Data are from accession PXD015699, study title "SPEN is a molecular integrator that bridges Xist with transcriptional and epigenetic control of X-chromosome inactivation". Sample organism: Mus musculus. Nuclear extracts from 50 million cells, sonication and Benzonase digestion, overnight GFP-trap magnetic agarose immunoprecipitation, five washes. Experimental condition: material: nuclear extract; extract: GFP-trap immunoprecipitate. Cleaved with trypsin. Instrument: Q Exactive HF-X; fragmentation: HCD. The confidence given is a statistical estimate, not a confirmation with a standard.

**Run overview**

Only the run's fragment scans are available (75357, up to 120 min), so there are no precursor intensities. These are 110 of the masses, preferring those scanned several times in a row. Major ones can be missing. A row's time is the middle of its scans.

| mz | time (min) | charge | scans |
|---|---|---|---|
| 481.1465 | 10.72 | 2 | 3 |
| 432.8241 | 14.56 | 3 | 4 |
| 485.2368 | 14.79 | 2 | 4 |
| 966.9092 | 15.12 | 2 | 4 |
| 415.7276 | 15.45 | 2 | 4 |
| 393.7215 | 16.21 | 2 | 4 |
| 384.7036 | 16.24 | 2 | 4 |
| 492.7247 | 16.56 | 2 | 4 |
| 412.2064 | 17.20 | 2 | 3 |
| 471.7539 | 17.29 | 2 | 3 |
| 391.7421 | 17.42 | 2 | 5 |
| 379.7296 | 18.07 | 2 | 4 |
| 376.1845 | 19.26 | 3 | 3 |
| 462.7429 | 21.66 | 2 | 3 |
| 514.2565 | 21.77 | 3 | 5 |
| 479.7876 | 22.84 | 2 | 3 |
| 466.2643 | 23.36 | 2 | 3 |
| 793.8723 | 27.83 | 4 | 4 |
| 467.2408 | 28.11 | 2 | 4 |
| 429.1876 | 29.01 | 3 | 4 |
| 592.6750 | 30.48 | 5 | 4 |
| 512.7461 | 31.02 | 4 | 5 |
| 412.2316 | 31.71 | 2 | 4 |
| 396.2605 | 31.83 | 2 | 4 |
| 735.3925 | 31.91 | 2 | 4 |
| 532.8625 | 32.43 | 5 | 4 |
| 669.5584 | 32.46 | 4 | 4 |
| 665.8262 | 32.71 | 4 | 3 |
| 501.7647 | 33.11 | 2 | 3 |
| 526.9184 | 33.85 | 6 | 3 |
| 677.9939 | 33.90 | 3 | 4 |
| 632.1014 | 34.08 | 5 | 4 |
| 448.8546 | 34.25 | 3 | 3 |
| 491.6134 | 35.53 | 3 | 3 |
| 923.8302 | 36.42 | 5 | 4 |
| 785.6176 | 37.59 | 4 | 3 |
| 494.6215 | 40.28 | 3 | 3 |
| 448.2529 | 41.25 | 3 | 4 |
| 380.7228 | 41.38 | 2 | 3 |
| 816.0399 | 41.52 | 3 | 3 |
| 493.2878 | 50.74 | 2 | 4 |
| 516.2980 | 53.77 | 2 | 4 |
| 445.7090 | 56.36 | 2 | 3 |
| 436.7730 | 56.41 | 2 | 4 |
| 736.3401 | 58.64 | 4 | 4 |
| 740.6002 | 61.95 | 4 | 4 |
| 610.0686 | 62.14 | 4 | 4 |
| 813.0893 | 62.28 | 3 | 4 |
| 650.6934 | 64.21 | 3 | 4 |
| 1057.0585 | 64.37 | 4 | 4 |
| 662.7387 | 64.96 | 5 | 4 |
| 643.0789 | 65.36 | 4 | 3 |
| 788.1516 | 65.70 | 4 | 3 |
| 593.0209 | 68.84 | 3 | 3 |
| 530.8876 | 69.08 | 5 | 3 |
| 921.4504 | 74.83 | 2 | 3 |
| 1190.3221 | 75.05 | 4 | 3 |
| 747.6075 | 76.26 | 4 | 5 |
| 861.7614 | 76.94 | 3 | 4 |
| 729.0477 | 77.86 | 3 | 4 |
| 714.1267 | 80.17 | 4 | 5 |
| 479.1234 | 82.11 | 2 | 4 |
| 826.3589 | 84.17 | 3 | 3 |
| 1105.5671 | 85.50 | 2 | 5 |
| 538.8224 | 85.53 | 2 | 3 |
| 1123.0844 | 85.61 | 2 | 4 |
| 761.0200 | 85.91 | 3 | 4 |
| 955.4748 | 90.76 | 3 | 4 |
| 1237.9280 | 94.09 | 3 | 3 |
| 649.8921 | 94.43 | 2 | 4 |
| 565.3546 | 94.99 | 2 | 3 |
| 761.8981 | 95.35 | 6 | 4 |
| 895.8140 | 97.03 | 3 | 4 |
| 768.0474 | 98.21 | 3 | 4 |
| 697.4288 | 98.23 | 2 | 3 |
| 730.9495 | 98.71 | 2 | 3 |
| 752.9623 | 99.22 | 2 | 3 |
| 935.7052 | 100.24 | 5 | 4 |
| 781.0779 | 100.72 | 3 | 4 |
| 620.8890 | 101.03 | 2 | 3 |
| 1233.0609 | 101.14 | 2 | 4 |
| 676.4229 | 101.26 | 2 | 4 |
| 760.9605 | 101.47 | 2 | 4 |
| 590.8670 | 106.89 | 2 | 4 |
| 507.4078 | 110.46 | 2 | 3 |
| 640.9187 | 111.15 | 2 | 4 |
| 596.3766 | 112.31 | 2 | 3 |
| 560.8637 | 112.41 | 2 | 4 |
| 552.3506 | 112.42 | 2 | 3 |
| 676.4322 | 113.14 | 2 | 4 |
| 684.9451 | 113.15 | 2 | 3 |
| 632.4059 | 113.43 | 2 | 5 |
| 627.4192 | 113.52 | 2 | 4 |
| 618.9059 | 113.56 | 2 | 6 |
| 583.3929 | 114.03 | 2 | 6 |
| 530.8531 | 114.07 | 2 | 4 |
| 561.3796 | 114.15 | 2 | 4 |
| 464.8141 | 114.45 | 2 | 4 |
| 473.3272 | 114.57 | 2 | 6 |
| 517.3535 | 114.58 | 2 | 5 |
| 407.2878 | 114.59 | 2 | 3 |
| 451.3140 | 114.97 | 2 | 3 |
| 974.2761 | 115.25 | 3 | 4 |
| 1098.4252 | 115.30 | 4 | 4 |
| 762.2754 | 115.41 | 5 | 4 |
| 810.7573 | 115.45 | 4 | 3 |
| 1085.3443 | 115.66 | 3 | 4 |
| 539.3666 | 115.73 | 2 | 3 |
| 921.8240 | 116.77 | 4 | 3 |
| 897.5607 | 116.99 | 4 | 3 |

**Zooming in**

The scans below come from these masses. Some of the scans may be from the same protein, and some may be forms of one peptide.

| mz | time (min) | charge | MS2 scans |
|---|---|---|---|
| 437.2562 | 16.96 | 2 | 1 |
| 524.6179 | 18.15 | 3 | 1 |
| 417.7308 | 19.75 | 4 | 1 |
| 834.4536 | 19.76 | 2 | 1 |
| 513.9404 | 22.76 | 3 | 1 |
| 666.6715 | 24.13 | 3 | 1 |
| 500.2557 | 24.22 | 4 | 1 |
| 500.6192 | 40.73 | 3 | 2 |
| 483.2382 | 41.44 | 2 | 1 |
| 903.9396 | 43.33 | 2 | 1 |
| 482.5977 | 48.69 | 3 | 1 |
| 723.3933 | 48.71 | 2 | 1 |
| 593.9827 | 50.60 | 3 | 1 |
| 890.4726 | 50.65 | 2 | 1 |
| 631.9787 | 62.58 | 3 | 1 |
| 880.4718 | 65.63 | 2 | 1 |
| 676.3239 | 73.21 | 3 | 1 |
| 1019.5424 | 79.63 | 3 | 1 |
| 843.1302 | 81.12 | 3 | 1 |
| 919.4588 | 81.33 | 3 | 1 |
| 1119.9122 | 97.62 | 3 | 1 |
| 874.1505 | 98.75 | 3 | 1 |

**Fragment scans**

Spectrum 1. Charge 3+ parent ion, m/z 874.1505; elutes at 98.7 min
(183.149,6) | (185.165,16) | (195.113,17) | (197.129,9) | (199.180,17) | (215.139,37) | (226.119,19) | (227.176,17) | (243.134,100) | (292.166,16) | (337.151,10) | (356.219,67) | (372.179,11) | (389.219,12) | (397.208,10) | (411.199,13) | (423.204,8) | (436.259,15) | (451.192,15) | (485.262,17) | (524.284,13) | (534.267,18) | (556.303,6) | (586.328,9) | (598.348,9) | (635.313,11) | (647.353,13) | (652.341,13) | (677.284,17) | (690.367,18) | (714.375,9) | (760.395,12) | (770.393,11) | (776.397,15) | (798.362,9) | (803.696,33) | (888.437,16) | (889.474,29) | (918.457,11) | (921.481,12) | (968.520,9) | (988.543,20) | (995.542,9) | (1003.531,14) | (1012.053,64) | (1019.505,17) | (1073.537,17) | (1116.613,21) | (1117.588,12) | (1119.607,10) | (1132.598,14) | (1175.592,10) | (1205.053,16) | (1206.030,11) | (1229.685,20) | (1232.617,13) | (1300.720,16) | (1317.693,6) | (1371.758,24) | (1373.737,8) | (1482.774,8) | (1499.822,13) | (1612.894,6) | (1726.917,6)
Fragment matches:
ion	m/z
y3	397.208
y4	534.267
y5	647.353
y6	776.397
y7	889.474
y8	988.543
y9	1116.613
y10	1229.685
y11	1300.720
y12	1371.758
y13	1499.822
y14	1612.894
y18²⁺	1012.053
b2	243.134
b3	356.219
b5	598.348
y13-NH3	1482.774
y18-NH3²⁺	1003.531
b13-H2O	1373.737
a2	215.139
internal-LL-CO	199.180
internal-PQ	226.119
internal-LL	227.176
internal-PQAN	411.199
internal-ELLE	485.262
internal-PQANL	524.284
internal-PQANLQ	652.341
Proposed peptides:
* LELLEPQANLQAALQVLELHYSK (confidence 99%)
From: Vam6/Vps39-like protein (Vps39, Q8R5L3)

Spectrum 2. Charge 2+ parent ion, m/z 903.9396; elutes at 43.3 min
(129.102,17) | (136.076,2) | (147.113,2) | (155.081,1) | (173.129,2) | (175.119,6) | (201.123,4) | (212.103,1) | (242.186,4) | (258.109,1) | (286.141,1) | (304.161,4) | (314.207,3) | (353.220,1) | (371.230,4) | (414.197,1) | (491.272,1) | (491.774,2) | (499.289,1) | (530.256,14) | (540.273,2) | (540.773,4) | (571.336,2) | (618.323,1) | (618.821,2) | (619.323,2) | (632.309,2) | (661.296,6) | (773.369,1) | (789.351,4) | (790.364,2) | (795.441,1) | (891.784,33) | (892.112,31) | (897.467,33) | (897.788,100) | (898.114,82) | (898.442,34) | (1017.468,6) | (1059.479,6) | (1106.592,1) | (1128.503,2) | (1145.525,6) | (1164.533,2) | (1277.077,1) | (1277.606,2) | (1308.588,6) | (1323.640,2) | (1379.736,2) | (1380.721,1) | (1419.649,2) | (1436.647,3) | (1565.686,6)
Fragment matches:
ion	m/z
y1	175.119
y2	304.161
y4	530.256
y5	661.296
y6	789.351
y8	1017.468
y9	1145.525
y10	1308.588
y11	1436.647
y12	1565.686
b2	242.186
b3	371.230
b4	499.289
b10	1277.606
y9-NH3	1128.503
b3-H2O	353.220
immonium Y	136.076
Proposed peptides:
* LKEQYQDLQMPEER (confidence 99%)
From: Plakophilin-2 (Pkp2, Q9CQ73)

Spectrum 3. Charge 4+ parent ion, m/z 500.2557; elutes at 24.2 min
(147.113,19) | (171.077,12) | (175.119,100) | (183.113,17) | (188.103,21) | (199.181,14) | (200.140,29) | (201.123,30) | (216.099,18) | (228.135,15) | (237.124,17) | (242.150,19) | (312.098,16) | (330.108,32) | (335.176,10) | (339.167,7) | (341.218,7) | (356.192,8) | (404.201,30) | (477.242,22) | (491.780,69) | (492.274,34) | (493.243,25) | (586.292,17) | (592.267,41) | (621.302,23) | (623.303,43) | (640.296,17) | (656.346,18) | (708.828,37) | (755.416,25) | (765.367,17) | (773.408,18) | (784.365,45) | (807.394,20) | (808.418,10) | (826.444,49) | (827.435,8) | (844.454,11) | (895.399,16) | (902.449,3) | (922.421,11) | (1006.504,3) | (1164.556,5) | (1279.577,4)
Fragment matches:
ion	m/z
y1	175.119
y4	477.242
y5	592.267
y7	807.394
y7²⁺	404.201
y8	922.421
y10	1164.556
y11	1279.577
y11²⁺	640.296
y12²⁺	708.828
y13²⁺	765.367
y15³⁺	586.292
b2	242.150
b3	356.192
b3-NH3	339.167
internal-NLL	341.218
Proposed peptides:
* LQNLLHDNKDSKDNTSR (confidence 99%)
From: BRCA1-associated RING domain protein 1 (Bard1, O70445)

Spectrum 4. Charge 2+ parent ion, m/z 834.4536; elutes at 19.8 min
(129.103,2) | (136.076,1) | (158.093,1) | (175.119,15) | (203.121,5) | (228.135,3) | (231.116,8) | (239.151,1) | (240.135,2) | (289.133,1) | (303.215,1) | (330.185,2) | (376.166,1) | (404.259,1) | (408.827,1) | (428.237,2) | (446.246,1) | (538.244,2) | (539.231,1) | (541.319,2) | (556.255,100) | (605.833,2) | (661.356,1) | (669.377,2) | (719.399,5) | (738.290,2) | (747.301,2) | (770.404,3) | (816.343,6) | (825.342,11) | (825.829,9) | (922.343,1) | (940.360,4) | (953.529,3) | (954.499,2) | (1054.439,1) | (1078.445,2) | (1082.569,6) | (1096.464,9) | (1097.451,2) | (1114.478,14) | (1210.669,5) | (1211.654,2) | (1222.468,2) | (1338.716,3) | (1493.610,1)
Fragment matches:
ion	m/z
y2	303.215
y3	404.259
y4	541.319
y5	669.377
y8	953.529
y9	1082.569
y10	1210.669
y10²⁺	605.833
y11	1338.716
y12²⁺	719.399
b2	231.116
b3	330.185
y1-H2O	129.103
y11-NH3²⁺	661.356
a2	203.121
Proposed peptides:
* MVVQKENGLQHTRK (confidence 99%)
From: Plakophilin-2 (Pkp2, Q9CQ73)

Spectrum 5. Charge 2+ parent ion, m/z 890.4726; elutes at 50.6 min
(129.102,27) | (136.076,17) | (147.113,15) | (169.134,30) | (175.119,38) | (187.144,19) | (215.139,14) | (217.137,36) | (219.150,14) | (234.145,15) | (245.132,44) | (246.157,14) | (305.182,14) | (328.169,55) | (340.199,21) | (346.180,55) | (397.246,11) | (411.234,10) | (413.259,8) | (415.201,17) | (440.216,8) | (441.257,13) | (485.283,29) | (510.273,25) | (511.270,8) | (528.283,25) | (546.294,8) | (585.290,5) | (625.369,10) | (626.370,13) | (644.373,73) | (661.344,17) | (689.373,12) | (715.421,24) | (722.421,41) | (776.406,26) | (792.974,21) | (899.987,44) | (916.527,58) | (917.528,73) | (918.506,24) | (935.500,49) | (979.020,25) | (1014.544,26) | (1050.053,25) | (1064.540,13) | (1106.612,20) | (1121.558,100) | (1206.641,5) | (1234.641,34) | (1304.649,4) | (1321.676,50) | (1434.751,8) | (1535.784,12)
Fragment matches:
ion	m/z
y1	147.113
y2	234.145
y3	305.182
y6	644.373
y9	935.500
y10	1064.540
y11	1121.558
y12	1234.641
y13	1321.676
y13²⁺	661.344
y14	1434.751
b2	245.132
b3	346.180
b5	546.294
y1-H2O	129.102
y13-NH3	1304.649
b3-H2O	328.169
b4-H2O	441.257
b5-H2O	528.283
a2	217.137
internal-TI-CO	187.144
internal-TI	215.139
internal-PNK	340.199
internal-APNK	411.234
immonium Y	136.076
Proposed peptides:
* IMTISIGEGYAPNKASK (confidence 99%)
From: Plakophilin-2 (Pkp2, Q9CQ73)

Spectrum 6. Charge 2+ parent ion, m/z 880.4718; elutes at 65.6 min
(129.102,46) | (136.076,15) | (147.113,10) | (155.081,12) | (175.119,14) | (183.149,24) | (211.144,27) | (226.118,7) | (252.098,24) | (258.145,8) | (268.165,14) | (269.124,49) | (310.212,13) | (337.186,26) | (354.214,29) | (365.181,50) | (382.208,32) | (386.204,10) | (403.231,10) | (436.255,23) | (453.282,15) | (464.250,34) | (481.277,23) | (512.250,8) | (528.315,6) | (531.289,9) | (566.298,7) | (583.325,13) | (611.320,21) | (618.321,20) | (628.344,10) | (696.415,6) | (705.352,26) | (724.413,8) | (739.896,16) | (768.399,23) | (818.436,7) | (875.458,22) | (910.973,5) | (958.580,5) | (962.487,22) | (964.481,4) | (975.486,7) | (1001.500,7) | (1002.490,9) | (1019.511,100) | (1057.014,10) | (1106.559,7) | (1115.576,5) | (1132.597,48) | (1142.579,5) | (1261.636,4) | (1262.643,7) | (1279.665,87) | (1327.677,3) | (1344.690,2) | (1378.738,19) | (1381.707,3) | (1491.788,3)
Fragment matches:
ion	m/z
y1	147.113
y3	403.231
y4	531.289
y5	618.321
y6	705.352
y7	818.436
y8	875.458
y9	962.487
y10	1019.511
y11	1132.597
y12	1279.665
y13	1378.738
b3	269.124
b4	382.208
b5	481.277
b6	628.344
y1-H2O	129.102
y2-NH3	258.145
y3-NH3	386.204
y10-H2O	1001.500
y10-NH3	1002.490
y11-NH3	1115.576
y12-NH3	1262.643
b3-NH3	252.098
b4-NH3	365.181
b5-NH3	464.250
b6-NH3	611.320
a4	354.214
a5	453.282
internal-GP	155.081
internal-PL-CO	183.149
internal-PL	211.144
internal-GPL	268.165
internal-PLV	310.212
Proposed peptides:
* NGPLVFIGSGLSSQQQK (confidence 99%)
From: BRCA1-associated RING domain protein 1 (Bard1, O70445)

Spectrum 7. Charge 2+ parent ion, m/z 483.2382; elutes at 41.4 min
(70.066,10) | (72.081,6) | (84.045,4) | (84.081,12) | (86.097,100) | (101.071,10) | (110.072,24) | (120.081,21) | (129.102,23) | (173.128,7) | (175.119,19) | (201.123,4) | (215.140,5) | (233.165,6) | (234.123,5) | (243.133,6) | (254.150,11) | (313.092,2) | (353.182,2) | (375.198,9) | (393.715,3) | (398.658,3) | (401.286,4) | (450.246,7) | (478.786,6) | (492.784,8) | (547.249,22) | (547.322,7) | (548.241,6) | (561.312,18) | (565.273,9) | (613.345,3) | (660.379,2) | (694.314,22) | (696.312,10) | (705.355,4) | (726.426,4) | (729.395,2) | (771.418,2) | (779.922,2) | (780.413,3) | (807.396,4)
Fragment matches:
ion	m/z
y1	175.119
y3	375.198
y5	547.249
y6	694.314
y7	807.396
b3-H2O	254.150
internal-SL-CO	173.128
internal-SL	201.123
immonium E-H2O	84.045
immonium L/I	86.097
immonium F	120.081
Proposed peptides:
* ASLFGDAER (confidence 99%)
From: BRCA1-associated RING domain protein 1 (Bard1, O70445)

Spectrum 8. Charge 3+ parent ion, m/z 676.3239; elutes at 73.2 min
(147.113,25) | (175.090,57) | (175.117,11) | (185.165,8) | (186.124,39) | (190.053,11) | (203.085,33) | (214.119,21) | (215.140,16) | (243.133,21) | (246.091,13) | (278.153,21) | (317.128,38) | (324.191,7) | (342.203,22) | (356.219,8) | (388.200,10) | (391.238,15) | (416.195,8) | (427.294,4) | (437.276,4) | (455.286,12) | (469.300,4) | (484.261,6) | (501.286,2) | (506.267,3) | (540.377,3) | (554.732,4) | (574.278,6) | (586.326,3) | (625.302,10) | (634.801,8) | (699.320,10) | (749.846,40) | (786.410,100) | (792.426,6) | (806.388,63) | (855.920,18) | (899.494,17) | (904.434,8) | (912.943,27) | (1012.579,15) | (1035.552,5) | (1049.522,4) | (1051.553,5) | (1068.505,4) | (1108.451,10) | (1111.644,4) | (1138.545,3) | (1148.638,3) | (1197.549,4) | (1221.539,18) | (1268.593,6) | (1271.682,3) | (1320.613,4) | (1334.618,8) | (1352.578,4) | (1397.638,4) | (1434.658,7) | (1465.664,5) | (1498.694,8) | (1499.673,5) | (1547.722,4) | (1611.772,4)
Fragment matches:
ion	m/z
y1	147.113
y2	278.153
y3	391.238
y4	506.267
y8	1068.505
y9	1197.549
y10	1268.593
y10²⁺	634.801
y11	1397.638
y11²⁺	699.320
y12	1498.694
y12²⁺	749.846
y13	1611.772
y13²⁺	806.388
y14²⁺	855.920
y15²⁺	912.943
b2	203.085
b3	317.128
b4	416.195
y15-NH3²⁺	904.434
a2	175.090
a4	388.200
internal-NV-CO	186.124
internal-NV	214.119
internal-LT	215.140
internal-MN	246.091
Proposed peptides:
* AMNVLTEAEERYNDLMK (confidence 99%)
From: Structural maintenance of chromosomes protein 2 (Smc2, Q8CG48)

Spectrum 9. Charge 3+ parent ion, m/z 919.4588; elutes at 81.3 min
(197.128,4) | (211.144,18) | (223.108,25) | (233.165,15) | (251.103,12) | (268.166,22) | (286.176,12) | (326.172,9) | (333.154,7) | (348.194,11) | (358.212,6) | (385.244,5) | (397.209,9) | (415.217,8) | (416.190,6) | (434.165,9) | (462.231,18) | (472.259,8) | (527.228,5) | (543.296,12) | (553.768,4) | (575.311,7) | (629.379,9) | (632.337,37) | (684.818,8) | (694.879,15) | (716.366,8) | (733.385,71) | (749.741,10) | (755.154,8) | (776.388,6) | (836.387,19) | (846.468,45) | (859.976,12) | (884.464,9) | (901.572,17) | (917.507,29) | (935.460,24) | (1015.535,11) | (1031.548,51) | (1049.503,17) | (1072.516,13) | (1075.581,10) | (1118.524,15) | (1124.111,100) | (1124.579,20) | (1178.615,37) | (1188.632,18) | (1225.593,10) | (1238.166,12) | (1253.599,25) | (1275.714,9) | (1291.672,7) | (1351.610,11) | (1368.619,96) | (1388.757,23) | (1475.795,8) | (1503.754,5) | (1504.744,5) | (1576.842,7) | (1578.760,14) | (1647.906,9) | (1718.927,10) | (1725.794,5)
Fragment matches:
ion	m/z
y4	348.194
y5	462.231
y6	575.311
y7	632.337
y8	733.385
y9	846.468
y10	917.507
y11	1031.548
y12	1178.615
y14	1388.757
y14²⁺	694.879
b2	251.103
b7	836.387
b8	935.460
b9	1049.503
b10²⁺	553.768
b11	1253.599
b12	1368.619
b12²⁺	684.818
b14	1578.760
y8-NH3	716.366
b12-NH3	1351.610
a2	223.108
a11	1225.593
internal-PL	211.144
internal-AIT-H2O	268.166
internal-AIT	286.176
internal-DPL	326.172
internal-FNA	333.154
internal-PLF	358.212
internal-ITGL	385.244
internal-NGFD	434.165
internal-PLFN	472.259
internal-PLFNA	543.296
Proposed peptides:
* SYAQRTEVNGFDPLFNAITGLNGSGK (confidence 99%)
From: Structural maintenance of chromosomes protein 2 (Smc2, Q8CG48)

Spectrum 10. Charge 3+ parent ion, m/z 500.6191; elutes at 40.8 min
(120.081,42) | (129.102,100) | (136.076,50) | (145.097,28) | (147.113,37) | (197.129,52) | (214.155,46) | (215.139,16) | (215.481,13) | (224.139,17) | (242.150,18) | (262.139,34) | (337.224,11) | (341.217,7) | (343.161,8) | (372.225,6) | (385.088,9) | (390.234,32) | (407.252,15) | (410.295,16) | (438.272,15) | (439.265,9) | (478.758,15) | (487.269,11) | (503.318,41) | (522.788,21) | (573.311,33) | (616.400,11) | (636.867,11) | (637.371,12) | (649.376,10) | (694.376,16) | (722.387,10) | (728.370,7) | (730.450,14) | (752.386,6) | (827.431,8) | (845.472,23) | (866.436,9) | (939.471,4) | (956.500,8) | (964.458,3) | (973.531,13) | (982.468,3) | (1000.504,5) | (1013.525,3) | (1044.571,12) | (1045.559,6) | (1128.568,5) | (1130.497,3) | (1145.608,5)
Fragment matches:
ion	m/z
y1	147.113
y2	262.139
y3	390.234
y4	503.318
y5	616.400
y6	730.450
y7	845.472
y8	973.531
y8²⁺	487.269
y9	1044.571
y9²⁺	522.788
y10	1145.608
y10²⁺	573.311
b2	242.150
y1-H2O	129.102
y3-H2O	372.225
y8-NH3	956.500
y8-NH3²⁺	478.758
b2-H2O	224.139
b3-H2O	337.224
b4-H2O	438.272
b6-H2O	637.371
b7-H2O	752.386
b8-H2O	866.436
a2	214.155
internal-IT-H2O	197.129
internal-IT	215.139
internal-NII	341.217
internal-DNI	343.161
Proposed peptides:
* QIITAQDNIIKDK (confidence 99%)
From: Structural maintenance of chromosomes protein 2 (Smc2, Q8CG48)

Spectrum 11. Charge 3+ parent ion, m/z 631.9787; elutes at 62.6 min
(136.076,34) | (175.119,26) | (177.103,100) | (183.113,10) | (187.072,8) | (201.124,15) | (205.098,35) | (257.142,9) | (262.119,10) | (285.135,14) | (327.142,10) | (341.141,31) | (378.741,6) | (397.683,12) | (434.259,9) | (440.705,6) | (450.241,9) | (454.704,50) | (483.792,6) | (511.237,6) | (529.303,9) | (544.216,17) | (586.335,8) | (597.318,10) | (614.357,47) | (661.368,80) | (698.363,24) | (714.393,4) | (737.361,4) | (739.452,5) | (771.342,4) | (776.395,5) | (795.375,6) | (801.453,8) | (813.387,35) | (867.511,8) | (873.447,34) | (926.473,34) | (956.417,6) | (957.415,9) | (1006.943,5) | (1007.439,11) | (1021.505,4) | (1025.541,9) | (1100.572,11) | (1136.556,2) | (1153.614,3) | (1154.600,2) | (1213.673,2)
Fragment matches:
ion	m/z
y1	175.119
y5	661.368
y6	776.395
y7	873.447
y9	1100.572
b2	285.135
b5	544.216
b6²⁺	341.141
b7²⁺	397.683
b8²⁺	454.704
a2	257.142
Proposed peptides:
* HFSGDHLNLPDPFLER (confidence 99%)
From: DNA repair and recombination protein RAD54B (Rad54b, Q6PFE3)

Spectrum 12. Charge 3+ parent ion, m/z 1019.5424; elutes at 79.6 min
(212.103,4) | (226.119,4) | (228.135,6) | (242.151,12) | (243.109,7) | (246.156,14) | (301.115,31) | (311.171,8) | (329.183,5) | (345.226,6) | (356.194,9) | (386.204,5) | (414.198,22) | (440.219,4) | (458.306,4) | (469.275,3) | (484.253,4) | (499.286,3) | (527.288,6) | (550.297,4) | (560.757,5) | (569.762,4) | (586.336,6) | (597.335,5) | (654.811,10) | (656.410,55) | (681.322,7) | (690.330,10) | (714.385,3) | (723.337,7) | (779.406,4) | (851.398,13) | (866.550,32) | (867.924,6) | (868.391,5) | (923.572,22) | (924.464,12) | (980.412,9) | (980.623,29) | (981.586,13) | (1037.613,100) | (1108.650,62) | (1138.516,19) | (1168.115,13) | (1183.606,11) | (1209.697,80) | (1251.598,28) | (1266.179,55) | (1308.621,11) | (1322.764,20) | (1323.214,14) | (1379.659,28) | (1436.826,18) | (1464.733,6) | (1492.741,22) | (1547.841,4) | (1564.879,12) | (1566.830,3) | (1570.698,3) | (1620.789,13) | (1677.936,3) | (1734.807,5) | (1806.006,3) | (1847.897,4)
Fragment matches:
ion	m/z
y2	246.156
y3	345.226
y4	458.306
y6	656.410
y8	866.550
y9	923.572
y11	1037.613
y12	1108.650
y13	1209.697
y14	1322.764
y15	1436.826
y16	1564.879
y19	1806.006
b6	723.337
b7	851.398
b10	1138.516
b10²⁺	569.762
b11	1251.598
b12	1308.621
b12²⁺	654.811
b13	1379.659
b13²⁺	690.330
b14	1492.741
b15	1620.789
b16²⁺	867.924
b17	1847.897
b17²⁺	924.464
y16-NH3	1547.841
b10-H2O²⁺	560.757
b13-H2O²⁺	681.322
internal-GGP	212.103
internal-NL	228.135
internal-LQ	242.151
internal-QN	243.109
internal-NLT-H2O	311.171
internal-NLT	329.183
internal-LQN	356.194
internal-LQNL	469.275
Proposed peptides:
* STRNYTQEASLGALQNLTAGGGPIPTLVAR (confidence 99%)
From: Plakophilin-2 (Pkp2, Q9CQ73)

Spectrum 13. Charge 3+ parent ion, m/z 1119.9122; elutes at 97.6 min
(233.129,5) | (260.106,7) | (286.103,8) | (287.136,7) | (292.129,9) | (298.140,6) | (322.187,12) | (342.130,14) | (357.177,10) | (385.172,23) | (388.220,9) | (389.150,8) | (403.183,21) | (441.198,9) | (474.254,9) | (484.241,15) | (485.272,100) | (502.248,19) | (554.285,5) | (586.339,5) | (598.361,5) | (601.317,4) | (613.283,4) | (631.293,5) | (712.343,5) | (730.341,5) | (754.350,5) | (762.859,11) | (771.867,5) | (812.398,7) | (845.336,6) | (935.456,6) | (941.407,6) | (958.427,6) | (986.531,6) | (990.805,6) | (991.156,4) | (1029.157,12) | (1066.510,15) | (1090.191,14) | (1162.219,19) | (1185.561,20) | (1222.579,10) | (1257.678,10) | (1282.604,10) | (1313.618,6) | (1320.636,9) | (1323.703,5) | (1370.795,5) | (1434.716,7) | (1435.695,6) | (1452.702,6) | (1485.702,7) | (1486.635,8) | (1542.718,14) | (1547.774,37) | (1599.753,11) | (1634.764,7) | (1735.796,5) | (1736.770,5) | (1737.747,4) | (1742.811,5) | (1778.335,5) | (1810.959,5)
Fragment matches:
ion	m/z
y4	388.220
y5	485.272
y6	598.361
y12	1257.678
y17	1810.959
b8	935.456
b14	1547.774
internal-PED	342.130
internal-PEDV	441.198
internal-PEDVL	554.285
Proposed peptides:
* SLQYSRAEVLDDGLPEDVLFGNLDLLPPSGK (confidence 60%)
* other (confidence 40%)
From: Cell cycle and apoptosis regulator protein 2 (Ccar2, Q8VDP4), if the peptide is right

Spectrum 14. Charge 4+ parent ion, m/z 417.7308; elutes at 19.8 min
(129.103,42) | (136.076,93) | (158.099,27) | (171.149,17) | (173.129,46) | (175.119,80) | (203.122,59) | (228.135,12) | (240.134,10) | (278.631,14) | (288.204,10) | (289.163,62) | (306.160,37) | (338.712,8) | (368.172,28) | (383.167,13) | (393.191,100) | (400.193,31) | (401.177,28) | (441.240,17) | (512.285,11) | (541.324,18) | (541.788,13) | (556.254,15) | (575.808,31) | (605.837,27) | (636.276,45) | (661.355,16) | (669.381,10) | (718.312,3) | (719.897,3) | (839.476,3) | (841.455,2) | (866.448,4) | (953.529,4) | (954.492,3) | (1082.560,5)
Same neutral mass as scan 4, in a different charge state and at about the same time. Shared peaks include that scan's y4, y5, y8, y9 and y10²⁺.
Fragment matches:
ion	m/z
y4	541.324
y5	669.381
y7	839.476
y8	953.529
y9	1082.560
y9²⁺	541.788
y10²⁺	605.837
y1-H2O	129.103
y11-NH3²⁺	661.355
a2	203.122
Proposed peptides:
* MVVQKENGLQHTRK (confidence 90%)
From: Plakophilin-2 (Pkp2, Q9CQ73)

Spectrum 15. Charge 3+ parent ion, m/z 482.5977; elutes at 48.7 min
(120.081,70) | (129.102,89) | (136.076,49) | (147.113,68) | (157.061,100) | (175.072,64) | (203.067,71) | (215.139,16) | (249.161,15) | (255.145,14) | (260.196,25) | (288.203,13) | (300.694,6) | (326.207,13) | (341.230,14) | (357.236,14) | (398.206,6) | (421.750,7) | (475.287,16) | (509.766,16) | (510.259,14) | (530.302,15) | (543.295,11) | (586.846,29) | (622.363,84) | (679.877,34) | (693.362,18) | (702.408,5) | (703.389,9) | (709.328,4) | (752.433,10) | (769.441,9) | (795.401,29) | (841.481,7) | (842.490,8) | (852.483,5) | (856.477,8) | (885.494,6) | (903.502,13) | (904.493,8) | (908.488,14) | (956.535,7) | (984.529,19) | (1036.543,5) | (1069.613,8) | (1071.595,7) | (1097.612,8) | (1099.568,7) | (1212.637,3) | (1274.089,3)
Fragment matches:
ion	m/z
y1	147.113
y2	260.196
y4	475.287
y6	693.362
y8	903.502
y9²⁺	530.302
y10²⁺	586.846
y11²⁺	622.363
y12²⁺	679.877
b2	203.067
y1-H2O	129.102
y8-H2O	885.494
a2	175.072
internal-ALR	341.230
Proposed peptides:
* SDALRPLSMSQLK (confidence 99%)
From: DNA repair and recombination protein RAD54B (Rad54b, Q6PFE3)

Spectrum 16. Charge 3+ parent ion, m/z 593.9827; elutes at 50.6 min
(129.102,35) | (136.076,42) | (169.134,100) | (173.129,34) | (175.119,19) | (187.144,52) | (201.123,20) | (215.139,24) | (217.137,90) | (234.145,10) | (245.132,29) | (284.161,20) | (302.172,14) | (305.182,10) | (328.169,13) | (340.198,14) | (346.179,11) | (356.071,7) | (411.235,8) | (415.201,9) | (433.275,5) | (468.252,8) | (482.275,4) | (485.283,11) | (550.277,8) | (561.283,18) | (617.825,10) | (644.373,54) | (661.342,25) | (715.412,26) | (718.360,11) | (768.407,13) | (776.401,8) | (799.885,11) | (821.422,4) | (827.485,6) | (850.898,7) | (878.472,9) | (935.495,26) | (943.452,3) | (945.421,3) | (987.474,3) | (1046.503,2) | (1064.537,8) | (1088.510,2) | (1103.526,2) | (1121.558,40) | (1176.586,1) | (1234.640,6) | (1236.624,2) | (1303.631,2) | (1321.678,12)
Same neutral mass as scan 5, in a different charge state and at about the same time. Recurring here: that scan's y3, y6, y9, y10, y11, y12, y13 and y13²⁺.
Fragment matches:
ion	m/z
y2	234.145
y3	305.182
y4	433.275
y6	644.373
y7	715.412
y8	878.472
y9	935.495
y9²⁺	468.252
y10	1064.537
y11	1121.558
y11²⁺	561.283
y12	1234.640
y12²⁺	617.825
y13	1321.678
y13²⁺	661.342
y15²⁺	768.407
b2	245.132
b3	346.179
y1-H2O	129.102
b3-H2O	328.169
a2	217.137
internal-IS-CO	173.129
internal-TI-CO	187.144
internal-IS	201.123
internal-TI	215.139
internal-TIS-H2O	284.161
internal-TIS	302.172
internal-PNK	340.198
internal-APNK	411.235
immonium Y	136.076
Proposed peptides:
* IMTISIGEGYAPNKASK (confidence 99%)
From: Plakophilin-2 (Pkp2, Q9CQ73)

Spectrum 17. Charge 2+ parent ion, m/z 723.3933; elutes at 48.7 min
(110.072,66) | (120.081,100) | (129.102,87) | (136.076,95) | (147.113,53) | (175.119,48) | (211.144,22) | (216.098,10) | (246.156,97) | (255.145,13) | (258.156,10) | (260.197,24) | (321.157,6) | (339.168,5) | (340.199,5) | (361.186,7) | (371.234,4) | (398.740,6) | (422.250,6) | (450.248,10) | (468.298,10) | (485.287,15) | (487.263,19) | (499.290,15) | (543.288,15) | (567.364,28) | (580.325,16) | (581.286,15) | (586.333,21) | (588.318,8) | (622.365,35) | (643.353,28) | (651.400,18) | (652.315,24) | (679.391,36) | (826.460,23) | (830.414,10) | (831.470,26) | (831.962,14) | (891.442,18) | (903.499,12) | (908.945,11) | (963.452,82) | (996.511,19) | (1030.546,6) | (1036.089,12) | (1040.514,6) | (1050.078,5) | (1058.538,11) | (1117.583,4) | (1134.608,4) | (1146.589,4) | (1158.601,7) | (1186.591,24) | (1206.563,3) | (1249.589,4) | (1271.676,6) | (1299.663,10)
The same neutral mass as scan 15, at another charge and at about the same time. Recurring here: that scan's y1, y2, y8 and y11²⁺.
Fragment matches:
ion	m/z
y1	147.113
y2	260.197
y8	903.499
y11²⁺	622.365
b5	543.288
b10	1058.538
b11	1186.591
b12	1299.663
y1-H2O	129.102
y3-NH3	371.234
y5-H2O	588.318
b10-H2O	1040.514
a11	1158.601
a12	1271.676
Proposed peptides:
* SDALRPLSMSQLK (confidence 90%)
From: DNA repair and recombination protein RAD54B (Rad54b, Q6PFE3)

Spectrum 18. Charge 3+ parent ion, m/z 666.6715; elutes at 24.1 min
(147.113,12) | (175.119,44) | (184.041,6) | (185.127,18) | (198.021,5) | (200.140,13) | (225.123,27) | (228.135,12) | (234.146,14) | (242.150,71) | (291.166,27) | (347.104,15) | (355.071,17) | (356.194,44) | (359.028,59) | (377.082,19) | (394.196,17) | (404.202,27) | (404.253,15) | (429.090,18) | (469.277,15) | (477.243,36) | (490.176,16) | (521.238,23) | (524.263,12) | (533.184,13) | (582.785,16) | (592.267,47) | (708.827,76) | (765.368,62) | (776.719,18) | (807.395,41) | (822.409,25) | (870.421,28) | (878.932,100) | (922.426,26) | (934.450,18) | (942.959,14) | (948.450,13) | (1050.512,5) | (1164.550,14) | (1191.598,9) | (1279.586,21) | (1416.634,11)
The same neutral mass as scan 3, in a different charge state and at about the same time. Recurring here: that scan's y5, y7, y7²⁺, y8, y10, y11, y12²⁺ and y13²⁺.
Fragment matches:
ion	m/z
y1	175.119
y4	477.243
y5	592.267
y7	807.395
y7²⁺	404.202
y8	922.426
y9	1050.512
y10	1164.550
y10²⁺	582.785
y11	1279.586
y12	1416.634
y12²⁺	708.827
y13²⁺	765.368
y15²⁺	878.932
y16²⁺	942.959
b2	242.150
b3	356.194
b4	469.277
b10	1191.598
y15-NH3²⁺	870.421
y16-NH3²⁺	934.450
b2-NH3	225.123
internal-NL-CO	200.140
internal-NL	228.135
Proposed peptides:
* LQNLLHDNKDSKDNTSR (confidence 99%)
From: BRCA1-associated RING domain protein 1 (Bard1, O70445)

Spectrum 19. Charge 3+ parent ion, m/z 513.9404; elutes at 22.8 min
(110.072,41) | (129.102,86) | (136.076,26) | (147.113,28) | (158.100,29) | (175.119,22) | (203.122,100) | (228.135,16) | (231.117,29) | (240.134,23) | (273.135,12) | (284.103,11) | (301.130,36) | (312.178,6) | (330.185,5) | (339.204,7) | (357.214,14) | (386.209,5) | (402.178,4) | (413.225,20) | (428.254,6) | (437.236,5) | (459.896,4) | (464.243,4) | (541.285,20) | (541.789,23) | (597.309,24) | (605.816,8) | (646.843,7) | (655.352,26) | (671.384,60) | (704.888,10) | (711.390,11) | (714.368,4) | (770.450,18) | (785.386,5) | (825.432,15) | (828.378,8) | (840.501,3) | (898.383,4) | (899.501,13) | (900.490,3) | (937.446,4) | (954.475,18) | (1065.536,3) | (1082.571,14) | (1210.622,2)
Against scan 4, this peptide measures about 128.09 Da lighter. Shared peaks include that scan's b2 and b3. Moved by the same mass: that scan's y2 to 175.119 (y1 here), y4 to 413.225 (y3 here), y5 to 541.285 (y4 here), y8 to 825.432 (y7 here), y9 to 954.475 (y8 here).
Fragment matches:
ion	m/z
y1	175.119
y3	413.225
y4	541.285
y6	711.390
y7	825.432
y8	954.475
y9	1082.571
y9²⁺	541.789
y10	1210.622
y10²⁺	605.816
y11²⁺	655.352
y11³⁺	437.236
y12²⁺	704.888
b2	231.117
b3	330.185
y8-NH3	937.446
y9-NH3	1065.536
y10-NH3²⁺	597.309
y11-NH3²⁺	646.843
b3-H2O	312.178
a2	203.122
internal-VQ	228.135
immonium H	110.072
Proposed peptides:
* MVVQKENGLQHTR (confidence 99%)
From: Plakophilin-2 (Pkp2, Q9CQ73)

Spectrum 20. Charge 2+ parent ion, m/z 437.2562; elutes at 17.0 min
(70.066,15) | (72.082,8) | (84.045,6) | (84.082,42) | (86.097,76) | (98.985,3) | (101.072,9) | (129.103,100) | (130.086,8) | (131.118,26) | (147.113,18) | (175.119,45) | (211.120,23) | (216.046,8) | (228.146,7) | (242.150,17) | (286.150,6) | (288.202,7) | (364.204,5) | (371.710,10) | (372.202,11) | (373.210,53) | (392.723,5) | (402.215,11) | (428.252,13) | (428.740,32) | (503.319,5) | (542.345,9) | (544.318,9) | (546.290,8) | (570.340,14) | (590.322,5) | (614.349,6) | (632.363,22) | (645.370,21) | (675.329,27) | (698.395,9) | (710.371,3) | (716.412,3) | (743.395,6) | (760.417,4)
Fragment matches:
ion	m/z
y1	147.113
y4	503.319
y5	632.363
y6	760.417
b2	242.150
b6²⁺	364.204
y1-H2O	129.103
y1-NH3	130.086
y5-H2O	614.349
y6-NH3	743.395
y6-H2O²⁺	371.710
y6-NH3²⁺	372.202
b6-NH3	710.371
p-H2O²⁺	428.252
p-NH3²⁺	428.740
immonium V	72.082
immonium E-H2O	84.045
immonium K-NH3	84.082
immonium L/I	86.097
immonium Q	101.072
Proposed peptides:
* LQEVKEK (confidence 95%)
From: Structural maintenance of chromosomes protein 2 (Smc2, Q8CG48)

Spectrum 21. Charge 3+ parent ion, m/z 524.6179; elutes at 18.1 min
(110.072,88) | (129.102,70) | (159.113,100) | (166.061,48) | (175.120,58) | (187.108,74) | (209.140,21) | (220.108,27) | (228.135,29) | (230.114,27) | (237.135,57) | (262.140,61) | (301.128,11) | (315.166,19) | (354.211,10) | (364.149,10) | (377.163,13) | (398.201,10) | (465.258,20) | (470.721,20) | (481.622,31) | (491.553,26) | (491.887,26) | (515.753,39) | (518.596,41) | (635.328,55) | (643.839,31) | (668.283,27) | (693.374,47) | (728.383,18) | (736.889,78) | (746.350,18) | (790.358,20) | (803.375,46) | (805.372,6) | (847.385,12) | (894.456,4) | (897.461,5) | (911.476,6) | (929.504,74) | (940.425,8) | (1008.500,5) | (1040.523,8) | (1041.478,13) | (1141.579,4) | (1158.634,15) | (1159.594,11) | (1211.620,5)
Fragment matches:
ion	m/z
y2	262.140
y3	377.163
y8	929.504
y8²⁺	465.258
y11²⁺	643.839
y12²⁺	693.374
y13²⁺	736.889
b2	187.108
y1-H2O	129.102
y10-NH3	1141.579
y11-NH3²⁺	635.328
y13-NH3²⁺	728.383
a2	159.113
internal-VQ	228.135
internal-QT	230.114
internal-SVQ	315.166
internal-PQK	354.211
Proposed peptides:
* VSVQTQPQKAKDDK (confidence 99%)
From: BRCA1-associated RING domain protein 1 (Bard1, O70445)

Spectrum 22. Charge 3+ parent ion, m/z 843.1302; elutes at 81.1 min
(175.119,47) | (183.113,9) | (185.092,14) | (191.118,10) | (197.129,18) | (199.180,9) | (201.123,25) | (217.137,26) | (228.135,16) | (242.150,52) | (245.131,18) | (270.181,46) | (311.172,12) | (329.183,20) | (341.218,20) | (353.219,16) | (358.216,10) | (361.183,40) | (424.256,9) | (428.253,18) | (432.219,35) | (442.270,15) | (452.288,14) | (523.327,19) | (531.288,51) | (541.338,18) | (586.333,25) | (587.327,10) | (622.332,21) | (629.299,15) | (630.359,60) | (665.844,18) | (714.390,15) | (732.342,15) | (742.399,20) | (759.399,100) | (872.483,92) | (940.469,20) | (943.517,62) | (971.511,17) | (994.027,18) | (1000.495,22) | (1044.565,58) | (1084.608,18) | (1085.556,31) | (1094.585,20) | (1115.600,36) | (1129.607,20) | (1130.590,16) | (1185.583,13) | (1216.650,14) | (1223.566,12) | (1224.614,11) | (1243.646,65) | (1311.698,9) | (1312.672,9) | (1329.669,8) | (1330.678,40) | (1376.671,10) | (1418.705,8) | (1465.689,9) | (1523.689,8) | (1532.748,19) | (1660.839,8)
Fragment matches:
ion	m/z
y1	175.119
y3	361.183
y4	432.219
y5	531.288
y6	630.359
y7	759.399
y8	872.483
y9	943.517
y10	1044.565
y11	1115.600
y12	1216.650
y15	1532.748
y16	1660.839
y19²⁺	994.027
y22²⁺	1129.607
b3	270.181
b4	341.218
b5	428.253
b6	541.338
b15²⁺	742.399
b6-H2O	523.327
internal-SL-H2O	183.113
internal-SL	201.123
internal-IN	228.135
Proposed peptides:
* GLVASLINVKDNSTATALEVVAGER (confidence 99%)
From: Structural maintenance of chromosomes protein 2 (Smc2, Q8CG48)

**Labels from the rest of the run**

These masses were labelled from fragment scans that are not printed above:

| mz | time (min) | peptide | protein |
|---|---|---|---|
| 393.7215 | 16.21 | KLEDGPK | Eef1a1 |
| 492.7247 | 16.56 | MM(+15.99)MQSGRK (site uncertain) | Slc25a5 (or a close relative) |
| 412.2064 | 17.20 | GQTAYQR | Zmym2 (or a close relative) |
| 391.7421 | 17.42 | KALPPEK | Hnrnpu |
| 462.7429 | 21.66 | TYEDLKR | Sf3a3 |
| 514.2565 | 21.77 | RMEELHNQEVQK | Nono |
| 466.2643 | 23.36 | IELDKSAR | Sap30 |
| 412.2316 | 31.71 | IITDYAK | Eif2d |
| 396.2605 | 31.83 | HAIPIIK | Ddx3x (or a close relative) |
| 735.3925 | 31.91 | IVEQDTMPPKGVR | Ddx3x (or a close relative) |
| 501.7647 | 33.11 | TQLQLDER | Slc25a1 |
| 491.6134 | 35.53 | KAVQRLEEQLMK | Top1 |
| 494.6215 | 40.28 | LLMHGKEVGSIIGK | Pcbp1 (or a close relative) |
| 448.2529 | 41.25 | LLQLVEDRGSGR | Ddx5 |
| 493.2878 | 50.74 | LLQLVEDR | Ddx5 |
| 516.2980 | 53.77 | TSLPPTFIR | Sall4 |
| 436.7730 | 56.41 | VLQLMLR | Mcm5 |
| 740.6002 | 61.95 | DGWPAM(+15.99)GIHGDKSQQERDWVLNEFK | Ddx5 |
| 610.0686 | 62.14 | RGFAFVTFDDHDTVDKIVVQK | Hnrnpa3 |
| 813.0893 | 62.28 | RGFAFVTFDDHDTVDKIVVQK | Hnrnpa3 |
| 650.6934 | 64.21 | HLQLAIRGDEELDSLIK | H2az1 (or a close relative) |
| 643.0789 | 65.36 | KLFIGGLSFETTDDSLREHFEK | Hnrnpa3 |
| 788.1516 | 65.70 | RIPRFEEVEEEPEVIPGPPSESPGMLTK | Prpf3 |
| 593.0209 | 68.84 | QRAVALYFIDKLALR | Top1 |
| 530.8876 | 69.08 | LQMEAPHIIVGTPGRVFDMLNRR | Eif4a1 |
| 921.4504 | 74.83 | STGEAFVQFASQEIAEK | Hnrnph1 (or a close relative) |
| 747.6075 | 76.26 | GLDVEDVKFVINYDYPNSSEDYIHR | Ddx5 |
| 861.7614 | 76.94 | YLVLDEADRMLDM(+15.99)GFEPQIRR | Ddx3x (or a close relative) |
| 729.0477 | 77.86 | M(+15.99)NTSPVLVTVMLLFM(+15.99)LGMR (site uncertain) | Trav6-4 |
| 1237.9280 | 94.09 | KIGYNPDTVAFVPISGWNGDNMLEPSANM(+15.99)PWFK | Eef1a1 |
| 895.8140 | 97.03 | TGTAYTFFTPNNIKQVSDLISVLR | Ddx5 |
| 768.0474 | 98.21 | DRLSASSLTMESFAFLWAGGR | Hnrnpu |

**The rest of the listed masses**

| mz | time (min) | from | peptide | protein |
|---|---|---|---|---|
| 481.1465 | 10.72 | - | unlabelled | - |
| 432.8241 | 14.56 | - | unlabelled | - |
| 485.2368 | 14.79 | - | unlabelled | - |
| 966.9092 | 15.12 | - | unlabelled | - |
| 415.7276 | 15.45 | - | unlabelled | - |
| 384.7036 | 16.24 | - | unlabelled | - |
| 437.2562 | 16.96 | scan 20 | LQEVKEK | Smc2 |
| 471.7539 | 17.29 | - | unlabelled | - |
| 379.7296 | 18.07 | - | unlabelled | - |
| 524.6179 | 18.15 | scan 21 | VSVQTQPQKAKDDK | Bard1 |
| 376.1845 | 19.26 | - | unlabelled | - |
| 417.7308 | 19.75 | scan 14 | MVVQKENGLQHTRK | Pkp2 |
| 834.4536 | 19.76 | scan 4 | MVVQKENGLQHTRK | Pkp2 |
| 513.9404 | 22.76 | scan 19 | MVVQKENGLQHTR | Pkp2 |
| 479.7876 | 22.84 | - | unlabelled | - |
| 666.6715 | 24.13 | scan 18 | LQNLLHDNKDSKDNTSR | Bard1 |
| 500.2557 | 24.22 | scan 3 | LQNLLHDNKDSKDNTSR | Bard1 |
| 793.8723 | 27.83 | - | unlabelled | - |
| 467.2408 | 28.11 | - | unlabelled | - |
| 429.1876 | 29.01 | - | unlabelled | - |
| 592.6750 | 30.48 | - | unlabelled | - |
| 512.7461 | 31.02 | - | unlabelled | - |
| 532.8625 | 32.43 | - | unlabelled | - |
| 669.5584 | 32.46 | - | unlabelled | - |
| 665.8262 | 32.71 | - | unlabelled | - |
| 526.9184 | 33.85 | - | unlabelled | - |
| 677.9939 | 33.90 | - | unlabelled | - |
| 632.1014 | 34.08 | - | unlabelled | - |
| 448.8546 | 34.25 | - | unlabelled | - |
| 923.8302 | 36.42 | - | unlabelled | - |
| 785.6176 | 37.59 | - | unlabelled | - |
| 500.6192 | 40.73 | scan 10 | QIITAQDNIIKDK | Smc2 |
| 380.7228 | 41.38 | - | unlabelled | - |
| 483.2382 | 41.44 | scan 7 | ASLFGDAER | Bard1 |
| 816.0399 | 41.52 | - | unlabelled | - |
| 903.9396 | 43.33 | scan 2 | LKEQYQDLQMPEER | Pkp2 |
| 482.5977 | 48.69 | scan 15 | SDALRPLSMSQLK | Rad54b |
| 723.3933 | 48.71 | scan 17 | SDALRPLSMSQLK | Rad54b |
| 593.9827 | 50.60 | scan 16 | IMTISIGEGYAPNKASK | Pkp2 |
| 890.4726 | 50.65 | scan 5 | IMTISIGEGYAPNKASK | Pkp2 |
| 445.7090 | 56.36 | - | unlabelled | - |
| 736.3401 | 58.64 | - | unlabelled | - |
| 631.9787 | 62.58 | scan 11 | HFSGDHLNLPDPFLER | Rad54b |
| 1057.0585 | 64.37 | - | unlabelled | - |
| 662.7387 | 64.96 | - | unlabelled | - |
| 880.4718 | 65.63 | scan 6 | NGPLVFIGSGLSSQQQK | Bard1 |
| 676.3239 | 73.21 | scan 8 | AMNVLTEAEERYNDLMK | Smc2 |
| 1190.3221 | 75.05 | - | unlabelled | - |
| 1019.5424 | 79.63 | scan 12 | STRNYTQEASLGALQNLTAGGGPIPTLVAR | Pkp2 |
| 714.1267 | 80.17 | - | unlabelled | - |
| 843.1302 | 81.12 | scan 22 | GLVASLINVKDNSTATALEVVAGER | Smc2 |
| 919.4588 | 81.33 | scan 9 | SYAQRTEVNGFDPLFNAITGLNGSGK | Smc2 |
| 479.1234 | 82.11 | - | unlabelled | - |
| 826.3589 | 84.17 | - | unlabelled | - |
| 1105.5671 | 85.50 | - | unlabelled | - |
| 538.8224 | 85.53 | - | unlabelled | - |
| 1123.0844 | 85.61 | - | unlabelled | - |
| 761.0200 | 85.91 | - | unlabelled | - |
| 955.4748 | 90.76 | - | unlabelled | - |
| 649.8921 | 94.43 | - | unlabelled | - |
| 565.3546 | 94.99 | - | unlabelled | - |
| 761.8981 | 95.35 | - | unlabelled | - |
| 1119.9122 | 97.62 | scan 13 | SLQYSRAEVLDDGLPEDVLFGNLDLLPPSGK (uncertain) | Ccar2, if the peptide is right |
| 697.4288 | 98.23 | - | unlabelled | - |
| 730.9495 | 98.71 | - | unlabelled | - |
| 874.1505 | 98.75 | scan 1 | LELLEPQANLQAALQVLELHYSK | Vps39 |
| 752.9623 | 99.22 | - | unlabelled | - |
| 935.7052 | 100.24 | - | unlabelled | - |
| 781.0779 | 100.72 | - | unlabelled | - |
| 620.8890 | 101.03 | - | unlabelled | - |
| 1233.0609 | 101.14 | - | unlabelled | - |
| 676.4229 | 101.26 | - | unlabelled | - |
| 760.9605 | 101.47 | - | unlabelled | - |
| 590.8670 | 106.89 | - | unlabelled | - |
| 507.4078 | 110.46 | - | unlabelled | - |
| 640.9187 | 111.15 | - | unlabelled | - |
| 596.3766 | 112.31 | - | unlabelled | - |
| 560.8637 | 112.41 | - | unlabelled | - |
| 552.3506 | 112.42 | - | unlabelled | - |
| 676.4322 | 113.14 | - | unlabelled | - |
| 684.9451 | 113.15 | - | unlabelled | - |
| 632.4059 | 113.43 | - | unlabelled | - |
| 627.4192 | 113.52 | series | probably a PEG-type polymer or detergent, in a series with steps of C2H4O | - |
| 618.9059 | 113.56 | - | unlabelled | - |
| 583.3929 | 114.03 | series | probably a PEG-type polymer or detergent, in a series with steps of C2H4O | - |
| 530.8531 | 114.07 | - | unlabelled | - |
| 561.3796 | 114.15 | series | probably a PEG-type polymer or detergent, in a series with steps of C2H4O | - |
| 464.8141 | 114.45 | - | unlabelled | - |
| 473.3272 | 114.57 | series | probably a PEG-type polymer or detergent, in a series with steps of C2H4O | - |
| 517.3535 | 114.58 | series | probably a PEG-type polymer or detergent, in a series with steps of C2H4O | - |
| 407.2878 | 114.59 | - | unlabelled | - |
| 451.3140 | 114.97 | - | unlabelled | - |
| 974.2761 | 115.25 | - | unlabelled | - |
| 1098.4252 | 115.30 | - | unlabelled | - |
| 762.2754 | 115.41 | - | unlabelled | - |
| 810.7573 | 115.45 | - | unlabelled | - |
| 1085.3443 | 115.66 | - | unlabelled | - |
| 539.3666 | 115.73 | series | probably a PEG-type polymer or detergent, in a series with steps of C2H4O | - |
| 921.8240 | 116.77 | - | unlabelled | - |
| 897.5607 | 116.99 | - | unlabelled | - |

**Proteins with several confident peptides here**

- Scans 2, 4, 5, 12, 14, 16 and 19: 5 peptides of Plakophilin-2 (Pkp2, Q9CQ73). These scans cover residues 569-582, 607-650 and 736-752 of its 795 residues.
- Scans 3, 6, 7, 18 and 21: 4 peptides of BRCA1-associated RING domain protein 1 (Bard1, O70445). These scans cover residues 105-130, 153-166 and 555-571 of its 765 residues.
- Scans 8, 9, 10, 20 and 22: 5 peptides of Structural maintenance of chromosomes protein 2 (Smc2, Q8CG48). These scans cover residues 13-38, 524-548, 880-892, 972-978 and 987-1003 of its 1191 residues.
- Scans 11, 15 and 17: 2 peptides of DNA repair and recombination protein RAD54B (Rad54b, Q6PFE3). These scans cover residues 836-848 and 852-867 of its 886 residues.